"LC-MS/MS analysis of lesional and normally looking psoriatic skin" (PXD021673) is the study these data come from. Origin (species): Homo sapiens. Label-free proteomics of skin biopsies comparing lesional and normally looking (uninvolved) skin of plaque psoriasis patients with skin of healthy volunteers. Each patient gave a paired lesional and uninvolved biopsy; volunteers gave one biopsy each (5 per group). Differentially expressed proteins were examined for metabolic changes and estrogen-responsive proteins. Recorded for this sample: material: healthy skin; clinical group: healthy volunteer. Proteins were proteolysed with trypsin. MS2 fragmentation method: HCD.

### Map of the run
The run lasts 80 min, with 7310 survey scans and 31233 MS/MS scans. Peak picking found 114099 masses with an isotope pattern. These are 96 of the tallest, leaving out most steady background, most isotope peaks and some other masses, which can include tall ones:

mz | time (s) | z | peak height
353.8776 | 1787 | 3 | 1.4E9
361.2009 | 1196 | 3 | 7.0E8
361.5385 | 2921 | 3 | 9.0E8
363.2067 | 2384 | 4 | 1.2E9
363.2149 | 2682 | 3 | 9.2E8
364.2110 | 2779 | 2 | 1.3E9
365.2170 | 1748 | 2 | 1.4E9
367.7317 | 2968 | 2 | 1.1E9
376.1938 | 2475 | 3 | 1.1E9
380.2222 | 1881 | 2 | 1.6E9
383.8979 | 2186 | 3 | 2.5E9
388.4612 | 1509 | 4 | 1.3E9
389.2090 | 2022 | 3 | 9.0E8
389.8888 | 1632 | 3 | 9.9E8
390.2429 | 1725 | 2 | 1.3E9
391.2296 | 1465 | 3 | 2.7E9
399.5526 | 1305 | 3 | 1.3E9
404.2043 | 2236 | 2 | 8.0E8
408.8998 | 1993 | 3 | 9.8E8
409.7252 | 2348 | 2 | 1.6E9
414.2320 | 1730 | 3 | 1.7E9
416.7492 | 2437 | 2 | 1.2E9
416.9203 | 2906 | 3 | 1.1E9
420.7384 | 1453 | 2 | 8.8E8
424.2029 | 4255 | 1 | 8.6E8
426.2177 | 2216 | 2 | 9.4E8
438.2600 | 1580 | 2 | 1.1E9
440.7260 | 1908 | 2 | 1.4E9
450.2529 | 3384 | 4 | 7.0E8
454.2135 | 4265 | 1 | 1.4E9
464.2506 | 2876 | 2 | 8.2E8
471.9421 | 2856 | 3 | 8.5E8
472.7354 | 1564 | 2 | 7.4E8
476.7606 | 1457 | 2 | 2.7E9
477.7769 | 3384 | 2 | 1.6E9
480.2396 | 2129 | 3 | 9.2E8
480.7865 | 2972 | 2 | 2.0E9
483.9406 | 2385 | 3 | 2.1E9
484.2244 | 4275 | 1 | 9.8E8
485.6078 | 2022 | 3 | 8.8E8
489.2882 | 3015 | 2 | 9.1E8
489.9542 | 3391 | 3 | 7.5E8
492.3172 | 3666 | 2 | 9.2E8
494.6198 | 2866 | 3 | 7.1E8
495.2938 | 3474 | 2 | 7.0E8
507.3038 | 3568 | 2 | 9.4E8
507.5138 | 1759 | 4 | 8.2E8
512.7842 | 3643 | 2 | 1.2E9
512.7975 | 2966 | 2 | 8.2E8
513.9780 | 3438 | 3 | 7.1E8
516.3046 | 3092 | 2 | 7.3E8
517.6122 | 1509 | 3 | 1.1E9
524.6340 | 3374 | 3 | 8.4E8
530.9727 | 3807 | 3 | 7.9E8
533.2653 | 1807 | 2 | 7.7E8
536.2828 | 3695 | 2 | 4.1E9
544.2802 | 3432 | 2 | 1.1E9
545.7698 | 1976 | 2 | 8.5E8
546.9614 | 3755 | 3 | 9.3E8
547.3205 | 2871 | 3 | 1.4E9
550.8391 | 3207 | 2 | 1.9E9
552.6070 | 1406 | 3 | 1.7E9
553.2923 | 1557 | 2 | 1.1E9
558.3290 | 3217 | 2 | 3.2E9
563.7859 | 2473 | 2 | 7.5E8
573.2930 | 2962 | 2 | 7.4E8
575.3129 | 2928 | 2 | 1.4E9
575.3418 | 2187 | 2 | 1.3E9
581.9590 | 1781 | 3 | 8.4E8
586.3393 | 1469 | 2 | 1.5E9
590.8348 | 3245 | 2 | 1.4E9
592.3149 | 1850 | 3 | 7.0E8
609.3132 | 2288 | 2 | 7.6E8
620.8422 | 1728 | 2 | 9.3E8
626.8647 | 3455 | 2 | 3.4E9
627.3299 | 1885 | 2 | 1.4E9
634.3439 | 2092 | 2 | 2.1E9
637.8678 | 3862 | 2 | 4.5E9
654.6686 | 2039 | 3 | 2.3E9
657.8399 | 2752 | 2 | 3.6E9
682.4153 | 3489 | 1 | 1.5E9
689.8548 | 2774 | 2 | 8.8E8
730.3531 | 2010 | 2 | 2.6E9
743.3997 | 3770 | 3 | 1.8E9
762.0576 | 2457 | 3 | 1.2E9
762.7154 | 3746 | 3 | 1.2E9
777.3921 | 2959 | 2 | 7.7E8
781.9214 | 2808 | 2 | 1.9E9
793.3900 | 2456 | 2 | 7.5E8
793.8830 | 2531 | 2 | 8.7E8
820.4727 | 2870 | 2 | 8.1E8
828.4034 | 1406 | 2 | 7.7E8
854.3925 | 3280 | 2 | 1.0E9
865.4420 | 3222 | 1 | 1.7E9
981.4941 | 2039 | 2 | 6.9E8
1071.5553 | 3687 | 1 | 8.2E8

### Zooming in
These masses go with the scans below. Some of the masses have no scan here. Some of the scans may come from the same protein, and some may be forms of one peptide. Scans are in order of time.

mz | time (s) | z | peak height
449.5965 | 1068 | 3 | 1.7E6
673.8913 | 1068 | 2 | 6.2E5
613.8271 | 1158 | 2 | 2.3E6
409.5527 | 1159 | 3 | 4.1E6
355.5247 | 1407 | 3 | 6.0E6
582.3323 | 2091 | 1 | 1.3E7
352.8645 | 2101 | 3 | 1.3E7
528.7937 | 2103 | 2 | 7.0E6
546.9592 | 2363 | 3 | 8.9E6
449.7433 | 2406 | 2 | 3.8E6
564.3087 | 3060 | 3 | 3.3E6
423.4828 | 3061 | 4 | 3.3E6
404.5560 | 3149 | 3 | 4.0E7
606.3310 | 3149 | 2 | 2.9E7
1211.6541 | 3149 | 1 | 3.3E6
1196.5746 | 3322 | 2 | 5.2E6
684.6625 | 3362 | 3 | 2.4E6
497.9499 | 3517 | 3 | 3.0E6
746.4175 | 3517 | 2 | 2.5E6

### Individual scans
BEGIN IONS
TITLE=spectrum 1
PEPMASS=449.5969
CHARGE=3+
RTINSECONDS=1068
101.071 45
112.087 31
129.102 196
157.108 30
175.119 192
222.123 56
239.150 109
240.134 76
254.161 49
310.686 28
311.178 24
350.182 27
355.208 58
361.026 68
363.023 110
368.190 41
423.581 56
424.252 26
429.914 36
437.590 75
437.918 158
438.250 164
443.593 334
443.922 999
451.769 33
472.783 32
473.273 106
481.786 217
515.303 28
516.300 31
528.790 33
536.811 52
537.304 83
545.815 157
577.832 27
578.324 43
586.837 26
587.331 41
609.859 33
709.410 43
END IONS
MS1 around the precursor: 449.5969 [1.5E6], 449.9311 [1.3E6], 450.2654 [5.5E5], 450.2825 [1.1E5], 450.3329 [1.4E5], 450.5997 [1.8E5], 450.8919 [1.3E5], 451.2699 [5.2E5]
Suggested sequence: QKQPRPPPSRR (99%)
Source protein: Adipocyte enhancer-binding protein 1 (AEBP1, Q8IUX7)
Identified fragments:
* 101.071 = a1
* 112.087 = imm R-NH3
* 157.108 = y1-H2O
* 175.119 = y1
* 239.150 = b2-H2O
* 240.134 = b2-NH3
* 254.161 = int. PR
* 310.686 = b5-H2O²⁺
* 311.178 = b5-NH3²⁺
* 355.208 = y6²⁺
* 368.190 = b3-NH3
* 424.252 = y7-H2O²⁺
* 443.593 = precursor-H2O³⁺
* 443.922 = precursor-NH3³⁺
* 472.783 = y8-H2O²⁺
* 473.273 = y8-NH3²⁺
* 481.786 = y8²⁺
* 515.303 = y4
* 536.811 = y9-H2O²⁺
* 537.304 = y9-NH3²⁺
* 545.815 = y9²⁺
* 577.832 = b10-H2O²⁺
* 578.324 = b10-NH3²⁺
* 586.837 = b10²⁺
* 609.859 = y10²⁺
* 709.410 = y6

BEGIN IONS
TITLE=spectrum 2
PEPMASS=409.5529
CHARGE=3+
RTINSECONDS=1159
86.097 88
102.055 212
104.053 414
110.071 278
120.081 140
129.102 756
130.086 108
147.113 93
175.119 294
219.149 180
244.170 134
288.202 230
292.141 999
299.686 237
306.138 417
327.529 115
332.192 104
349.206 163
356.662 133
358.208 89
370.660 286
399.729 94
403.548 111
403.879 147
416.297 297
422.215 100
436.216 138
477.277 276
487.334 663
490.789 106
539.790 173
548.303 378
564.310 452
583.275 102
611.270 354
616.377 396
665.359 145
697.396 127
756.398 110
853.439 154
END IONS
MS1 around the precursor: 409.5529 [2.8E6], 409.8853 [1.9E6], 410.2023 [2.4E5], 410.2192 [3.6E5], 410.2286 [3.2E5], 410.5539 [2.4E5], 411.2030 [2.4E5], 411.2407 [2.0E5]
Suggested sequence: MDRAHEAKIR (99%)
Source protein: Complement C3 (C3, P01024)
Identified fragments:
* 86.097 = imm L/I
* 102.055 = imm E
* 104.053 = imm M
* 110.071 = imm H
* 175.119 = y1
* 244.170 = y4²⁺
* 288.202 = y2
* 299.686 = y5-H2O²⁺
* 306.138 = b5²⁺
* 327.529 = y8³⁺
* 370.660 = b6²⁺
* 403.548 = precursor-H2O³⁺
* 403.879 = precursor-NH3³⁺
* 416.297 = y3
* 487.334 = y4
* 490.789 = y8²⁺
* 539.790 = y9-NH3²⁺
* 548.303 = y9²⁺
* 583.275 = a5
* 611.270 = b5
* 616.377 = y5

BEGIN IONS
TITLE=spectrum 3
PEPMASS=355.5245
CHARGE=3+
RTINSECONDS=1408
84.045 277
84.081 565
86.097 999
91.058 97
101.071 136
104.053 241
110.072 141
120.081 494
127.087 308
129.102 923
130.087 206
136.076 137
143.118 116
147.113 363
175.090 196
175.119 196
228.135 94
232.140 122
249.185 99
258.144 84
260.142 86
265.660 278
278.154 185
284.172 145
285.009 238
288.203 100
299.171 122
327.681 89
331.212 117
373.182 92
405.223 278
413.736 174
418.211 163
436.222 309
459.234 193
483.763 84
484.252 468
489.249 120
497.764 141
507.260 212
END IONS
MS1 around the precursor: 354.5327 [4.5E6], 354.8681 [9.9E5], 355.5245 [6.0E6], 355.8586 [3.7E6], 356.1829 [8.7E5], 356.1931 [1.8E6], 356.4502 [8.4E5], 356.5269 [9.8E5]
Suggested sequence: AMKQVAGTMK (99%)
Source protein: ATP synthase F(1) complex subunit alpha, mitochondrial (ATP5F1A, P25705)
Identified fragments:
* 84.045 = imm Q-NH3
* 84.081 = imm K-NH3
* 101.071 = imm Q
* 104.053 = imm M
* 129.102 = y1-H2O
* 130.087 = y1-NH3
* 147.113 = y1
* 175.090 = a2
* 228.135 = int. VAG
* 260.142 = y2-H2O
* 278.154 = y2
* 299.171 = int. QVA
* 418.211 = y4-H2O
* 436.222 = y4
* 459.234 = b4
* 489.249 = y5-H2O
* 507.260 = y5

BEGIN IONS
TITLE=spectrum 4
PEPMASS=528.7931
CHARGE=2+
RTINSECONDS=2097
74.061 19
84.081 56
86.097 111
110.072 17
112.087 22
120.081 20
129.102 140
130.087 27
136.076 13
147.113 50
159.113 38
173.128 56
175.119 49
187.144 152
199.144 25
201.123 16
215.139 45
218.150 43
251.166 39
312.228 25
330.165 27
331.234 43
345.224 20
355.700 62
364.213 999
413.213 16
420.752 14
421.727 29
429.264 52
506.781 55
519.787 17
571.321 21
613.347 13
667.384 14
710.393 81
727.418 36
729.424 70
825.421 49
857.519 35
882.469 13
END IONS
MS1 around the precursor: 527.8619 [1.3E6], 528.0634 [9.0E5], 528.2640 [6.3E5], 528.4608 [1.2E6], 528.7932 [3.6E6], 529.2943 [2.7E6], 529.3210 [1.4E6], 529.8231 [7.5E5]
Suggested sequence: TLDPERLGR (99%)
Source protein: Complement C3 (C3, P01024)
Identified fragments:
* 74.061 = a1
* 86.097 = imm L/I
* 112.087 = imm R-NH3
* 175.119 = y1
* 187.144 = a2
* 215.139 = b2
* 251.166 = y4²⁺
* 330.165 = b3
* 345.224 = y3
* 355.700 = y6-NH3²⁺
* 364.213 = y6²⁺
* 413.213 = y7-NH3²⁺
* 421.727 = y7²⁺
* 519.787 = precursor-H2O²⁺
* 710.393 = y6-NH3
* 727.418 = y6
* 825.421 = y7-NH3
* 882.469 = b8

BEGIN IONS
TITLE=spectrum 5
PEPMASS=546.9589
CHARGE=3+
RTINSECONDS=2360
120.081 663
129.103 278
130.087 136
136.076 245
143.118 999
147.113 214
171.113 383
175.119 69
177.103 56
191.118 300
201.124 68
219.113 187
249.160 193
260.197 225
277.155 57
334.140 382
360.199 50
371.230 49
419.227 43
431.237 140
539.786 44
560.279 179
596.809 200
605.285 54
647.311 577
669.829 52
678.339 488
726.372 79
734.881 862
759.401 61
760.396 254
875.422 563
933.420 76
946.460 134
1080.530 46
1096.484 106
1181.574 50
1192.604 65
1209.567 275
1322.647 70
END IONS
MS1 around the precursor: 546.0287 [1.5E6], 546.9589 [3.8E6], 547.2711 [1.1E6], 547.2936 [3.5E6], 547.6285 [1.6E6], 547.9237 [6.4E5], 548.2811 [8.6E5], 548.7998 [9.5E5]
Suggested sequence: AVLYNYRQNQELK (99%)
Source protein: Complement C3 (C3, P01024)
Identified fragments:
* 129.103 = y1-H2O
* 130.087 = y1-NH3
* 136.076 = imm Y
* 143.118 = a2
* 147.113 = y1
* 171.113 = b2
* 249.160 = int. LY-CO
* 260.197 = y2
* 277.155 = int. LY
* 371.230 = y3-H2O
* 539.786 = y8²⁺
* 596.809 = y9²⁺
* 669.829 = y10-NH3²⁺
* 678.339 = y10²⁺
* 726.372 = y11-NH3²⁺
* 734.881 = y11²⁺
* 759.401 = y6
* 1192.604 = y9

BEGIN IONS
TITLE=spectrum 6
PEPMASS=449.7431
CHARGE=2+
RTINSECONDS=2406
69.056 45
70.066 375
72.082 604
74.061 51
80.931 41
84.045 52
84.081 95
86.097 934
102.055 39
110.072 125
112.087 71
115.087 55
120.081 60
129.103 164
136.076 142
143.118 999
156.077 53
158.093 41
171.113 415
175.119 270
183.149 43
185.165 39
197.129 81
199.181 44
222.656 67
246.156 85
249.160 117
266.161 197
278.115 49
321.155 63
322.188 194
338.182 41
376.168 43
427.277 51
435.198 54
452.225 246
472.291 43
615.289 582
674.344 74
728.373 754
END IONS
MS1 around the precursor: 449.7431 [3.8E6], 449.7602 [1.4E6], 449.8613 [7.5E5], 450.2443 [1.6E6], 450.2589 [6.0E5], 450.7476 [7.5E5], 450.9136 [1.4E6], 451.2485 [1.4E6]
Suggested sequence: AVLYNYR (98%)
Source protein: Complement C3 (C3, P01024)
Identified fragments:
* 72.082 = imm V
* 86.097 = imm L/I
* 112.087 = imm R-NH3
* 136.076 = imm Y
* 143.118 = a2
* 158.093 = y1-NH3
* 171.113 = b2
* 175.119 = y1
* 278.115 = int. YN
* 321.155 = y2-NH3
* 338.182 = y2
* 435.198 = y3-NH3
* 452.225 = y3
* 615.289 = y4
* 728.373 = y5

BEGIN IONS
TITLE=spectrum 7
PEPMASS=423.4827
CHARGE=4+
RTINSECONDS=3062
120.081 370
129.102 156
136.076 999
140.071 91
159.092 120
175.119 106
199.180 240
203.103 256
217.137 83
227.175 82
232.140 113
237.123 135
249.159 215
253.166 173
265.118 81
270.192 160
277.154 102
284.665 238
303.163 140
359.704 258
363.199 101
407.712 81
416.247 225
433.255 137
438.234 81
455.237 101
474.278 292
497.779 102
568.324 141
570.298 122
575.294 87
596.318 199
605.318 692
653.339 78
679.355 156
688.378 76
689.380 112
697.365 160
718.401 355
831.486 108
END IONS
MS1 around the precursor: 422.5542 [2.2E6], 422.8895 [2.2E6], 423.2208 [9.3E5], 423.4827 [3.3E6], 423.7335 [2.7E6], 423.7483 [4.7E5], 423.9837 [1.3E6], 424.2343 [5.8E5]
Suggested sequence: IRYYTYLIMNKGR (99%)
Source protein: Complement C3 (C3, P01024)
Identified fragments:
* 136.076 = imm Y
* 175.119 = y1
* 199.180 = int. LI-CO
* 227.175 = int. LI
* 232.140 = y2
* 237.123 = int. YT-CO
* 249.159 = int. YL-CO
* 253.166 = b2-NH3
* 265.118 = int. YT
* 270.192 = b2
* 277.154 = int. YL
* 303.163 = y5²⁺
* 359.704 = y6²⁺
* 416.247 = y7²⁺
* 433.255 = b3
* 474.278 = y4
* 497.779 = y8²⁺
* 568.324 = a4
* 596.318 = b4
* 605.318 = y5
* 679.355 = b5-H2O
* 697.365 = b5
* 718.401 = y6
* 831.486 = y7

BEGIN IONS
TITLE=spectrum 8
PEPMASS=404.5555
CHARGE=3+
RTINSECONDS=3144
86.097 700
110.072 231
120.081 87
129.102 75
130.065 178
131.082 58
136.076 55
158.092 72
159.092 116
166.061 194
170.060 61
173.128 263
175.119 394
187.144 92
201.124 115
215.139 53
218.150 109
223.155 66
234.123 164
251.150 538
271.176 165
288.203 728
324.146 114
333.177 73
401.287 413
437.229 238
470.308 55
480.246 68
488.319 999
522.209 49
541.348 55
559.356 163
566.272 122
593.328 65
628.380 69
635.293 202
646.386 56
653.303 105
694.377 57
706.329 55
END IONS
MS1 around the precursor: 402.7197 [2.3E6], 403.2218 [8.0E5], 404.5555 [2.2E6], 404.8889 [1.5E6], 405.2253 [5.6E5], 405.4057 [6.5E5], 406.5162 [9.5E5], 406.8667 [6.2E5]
Suggested sequence: IHWESASLLR (99%)
Source protein: Complement C3 (C3, P01024)
Identified fragments:
* 86.097 = imm L/I
* 110.072 = imm H
* 158.092 = y1-NH3
* 159.092 = imm W
* 173.128 = int. SL-CO
* 175.119 = y1
* 201.124 = int. SL
* 223.155 = a2
* 251.150 = b2
* 271.176 = y2-NH3
* 288.203 = y2
* 324.146 = int. HW
* 401.287 = y3
* 437.229 = b3
* 470.308 = y4-H2O
* 488.319 = y4
* 541.348 = y5-H2O
* 559.356 = y5
* 566.272 = b4
* 628.380 = y6-H2O
* 635.293 = b5-H2O
* 646.386 = y6
* 653.303 = b5
* 706.329 = b6-H2O

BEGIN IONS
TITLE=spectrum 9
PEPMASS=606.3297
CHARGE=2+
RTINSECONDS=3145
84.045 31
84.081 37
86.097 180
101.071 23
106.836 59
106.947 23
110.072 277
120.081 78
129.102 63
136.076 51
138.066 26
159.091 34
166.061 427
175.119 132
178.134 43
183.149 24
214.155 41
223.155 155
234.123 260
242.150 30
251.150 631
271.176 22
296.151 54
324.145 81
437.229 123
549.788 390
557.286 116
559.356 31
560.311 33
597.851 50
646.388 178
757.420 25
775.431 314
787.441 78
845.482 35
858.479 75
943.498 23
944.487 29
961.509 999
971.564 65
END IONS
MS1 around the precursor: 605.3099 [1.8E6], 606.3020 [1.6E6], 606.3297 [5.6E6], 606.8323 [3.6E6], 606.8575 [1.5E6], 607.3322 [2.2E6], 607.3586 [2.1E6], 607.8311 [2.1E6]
Same neutral mass as scan 8, at another charge and at about the same time. Shared peaks include scan 8's b2, b3, y1, y5 and y6.
Suggested sequence: IHWESASLLR (99%)
Source protein: Complement C3 (C3, P01024)
Identified fragments:
* 84.045 = imm E-H2O
* 86.097 = imm L/I
* 110.072 = imm H
* 159.091 = imm W
* 175.119 = y1
* 223.155 = a2
* 251.150 = b2
* 271.176 = y2-NH3
* 296.151 = int. HW-CO
* 324.145 = int. HW
* 437.229 = b3
* 549.788 = y9²⁺
* 559.356 = y5
* 646.388 = y6
* 757.420 = y7-H2O
* 775.431 = y7
* 943.498 = y8-H2O
* 944.487 = y8-NH3
* 961.509 = y8

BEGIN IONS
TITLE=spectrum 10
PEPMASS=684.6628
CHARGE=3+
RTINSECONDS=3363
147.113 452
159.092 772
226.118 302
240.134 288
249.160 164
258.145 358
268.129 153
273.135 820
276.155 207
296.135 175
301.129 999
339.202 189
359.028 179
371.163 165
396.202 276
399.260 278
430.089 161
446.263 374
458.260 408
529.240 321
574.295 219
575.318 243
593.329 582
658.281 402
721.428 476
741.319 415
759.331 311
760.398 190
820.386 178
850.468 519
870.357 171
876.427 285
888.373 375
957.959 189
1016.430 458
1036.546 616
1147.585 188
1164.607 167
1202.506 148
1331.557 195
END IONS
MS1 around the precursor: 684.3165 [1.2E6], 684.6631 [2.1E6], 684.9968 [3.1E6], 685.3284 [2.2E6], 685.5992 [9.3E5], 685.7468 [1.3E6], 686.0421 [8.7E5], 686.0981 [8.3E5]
Suggested sequence: HYLDETEQWEKFGLEK (99%)
Source protein: Complement C3 (C3, P01024)
Identified fragments:
* 147.113 = y1
* 159.092 = imm W
* 258.145 = y2-H2O
* 273.135 = a2
* 276.155 = y2
* 301.129 = b2
* 371.163 = b6-H2O²⁺
* 396.202 = b3-H2O
* 446.263 = y4
* 529.240 = b4
* 574.295 = y9-NH3²⁺
* 575.318 = y5-H2O
* 593.329 = y5
* 658.281 = b5
* 721.428 = y6
* 741.319 = b6-H2O
* 759.331 = b6
* 850.468 = y7
* 870.357 = b7-H2O
* 876.427 = y14²⁺
* 888.373 = b7
* 957.959 = y15²⁺
* 1016.430 = b8
* 1036.546 = y8
* 1147.585 = y9-NH3
* 1164.607 = y9
* 1202.506 = b9
* 1331.557 = b10

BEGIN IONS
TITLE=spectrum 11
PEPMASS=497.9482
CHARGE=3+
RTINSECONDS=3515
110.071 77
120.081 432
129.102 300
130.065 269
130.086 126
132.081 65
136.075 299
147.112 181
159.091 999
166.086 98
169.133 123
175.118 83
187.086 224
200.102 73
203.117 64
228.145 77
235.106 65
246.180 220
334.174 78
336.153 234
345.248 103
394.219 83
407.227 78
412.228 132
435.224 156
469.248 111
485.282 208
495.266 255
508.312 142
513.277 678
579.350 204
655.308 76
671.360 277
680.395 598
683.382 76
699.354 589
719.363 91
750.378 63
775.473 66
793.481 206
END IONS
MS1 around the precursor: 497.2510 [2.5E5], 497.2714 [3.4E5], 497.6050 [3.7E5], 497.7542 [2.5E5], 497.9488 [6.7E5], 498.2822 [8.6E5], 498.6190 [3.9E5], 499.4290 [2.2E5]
Suggested sequence: RAPSTWLTAYVVK (99%)
Source protein: Complement C3 (C3, P01024)
Identified fragments:
* 129.102 = y1-H2O
* 130.086 = y1-NH3
* 136.075 = imm Y
* 147.112 = y1
* 159.091 = imm W
* 228.145 = b2
* 235.106 = int. AY
* 246.180 = y2
* 334.174 = int. AYV
* 336.153 = int. TAY
* 345.248 = y3
* 394.219 = b4-H2O
* 412.228 = b4
* 435.224 = int. TAYV
* 485.282 = a5
* 495.266 = b5-H2O
* 508.312 = y4
* 513.277 = b5
* 579.350 = y5
* 671.360 = a6
* 680.395 = y6
* 699.354 = b6
* 775.473 = y7-H2O
* 793.481 = y7

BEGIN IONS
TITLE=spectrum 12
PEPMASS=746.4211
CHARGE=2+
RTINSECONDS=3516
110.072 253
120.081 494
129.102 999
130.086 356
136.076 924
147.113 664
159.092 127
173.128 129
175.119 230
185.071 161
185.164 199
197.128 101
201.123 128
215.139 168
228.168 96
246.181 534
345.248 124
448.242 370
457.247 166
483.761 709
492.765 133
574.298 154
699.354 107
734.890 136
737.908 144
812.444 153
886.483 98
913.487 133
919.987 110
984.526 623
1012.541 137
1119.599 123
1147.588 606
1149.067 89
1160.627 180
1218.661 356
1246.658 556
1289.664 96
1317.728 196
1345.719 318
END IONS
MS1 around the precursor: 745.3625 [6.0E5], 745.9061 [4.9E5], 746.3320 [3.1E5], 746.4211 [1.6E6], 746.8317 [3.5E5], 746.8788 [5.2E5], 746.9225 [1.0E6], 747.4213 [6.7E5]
The same neutral mass as scan 11, at another charge and at about the same time. The peaks in common include scan 11's b6, y1, y2 and y3.
Suggested sequence: RAPSTWLTAYVVK (99%)
Source protein: Complement C3 (C3, P01024)
Identified fragments:
* 129.102 = y1-H2O
* 130.086 = y1-NH3
* 136.076 = imm Y
* 147.113 = y1
* 159.092 = imm W
* 197.128 = int. LT-H2O
* 215.139 = int. LT
* 228.168 = y2-H2O
* 246.181 = y2
* 345.248 = y3
* 448.242 = b8-H2O²⁺
* 457.247 = b8²⁺
* 483.761 = b9-H2O²⁺
* 492.765 = b9²⁺
* 574.298 = b10²⁺
* 699.354 = b6
* 737.908 = precursor-NH3²⁺
* 812.444 = b7
* 913.487 = b8
* 984.526 = b9
* 1119.599 = a10
* 1147.588 = b10
* 1218.661 = a11
* 1246.658 = b11
* 1317.728 = y12-H2O
* 1345.719 = b12

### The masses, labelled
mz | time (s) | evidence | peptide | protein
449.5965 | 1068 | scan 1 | QKQPRPPPSRR | AEBP1
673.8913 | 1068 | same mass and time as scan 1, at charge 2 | QKQPRPPPSRR | AEBP1
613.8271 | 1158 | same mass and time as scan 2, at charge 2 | MDRAHEAKIR | C3
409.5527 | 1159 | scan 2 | MDRAHEAKIR | C3
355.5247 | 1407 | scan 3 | AMKQVAGTMK | ATP5F1A
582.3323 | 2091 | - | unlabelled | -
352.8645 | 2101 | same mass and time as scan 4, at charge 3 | TLDPERLGR | C3
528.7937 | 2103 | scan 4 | TLDPERLGR | C3
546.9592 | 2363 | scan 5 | AVLYNYRQNQELK | C3
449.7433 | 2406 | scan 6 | AVLYNYR | C3
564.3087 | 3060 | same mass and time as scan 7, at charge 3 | IRYYTYLIMNKGR | C3
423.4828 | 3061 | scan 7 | IRYYTYLIMNKGR | C3
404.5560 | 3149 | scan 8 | IHWESASLLR | C3
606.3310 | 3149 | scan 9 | IHWESASLLR | C3
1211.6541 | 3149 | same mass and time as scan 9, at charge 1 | IHWESASLLR | C3
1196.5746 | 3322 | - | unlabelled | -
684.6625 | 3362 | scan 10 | HYLDETEQWEKFGLEK | C3
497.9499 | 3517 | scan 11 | RAPSTWLTAYVVK | C3
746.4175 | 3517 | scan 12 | RAPSTWLTAYVVK | C3

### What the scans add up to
- Scans 2, 4, 5, 6, 7, 8, 9, 10, 11 and 12: 8 peptides of Complement C3 (C3, P01024). These scans cover residues 479-499, 849-861, 946-954, 1026-1041, 1072-1084 and 1311-1320 of its 1663 residues.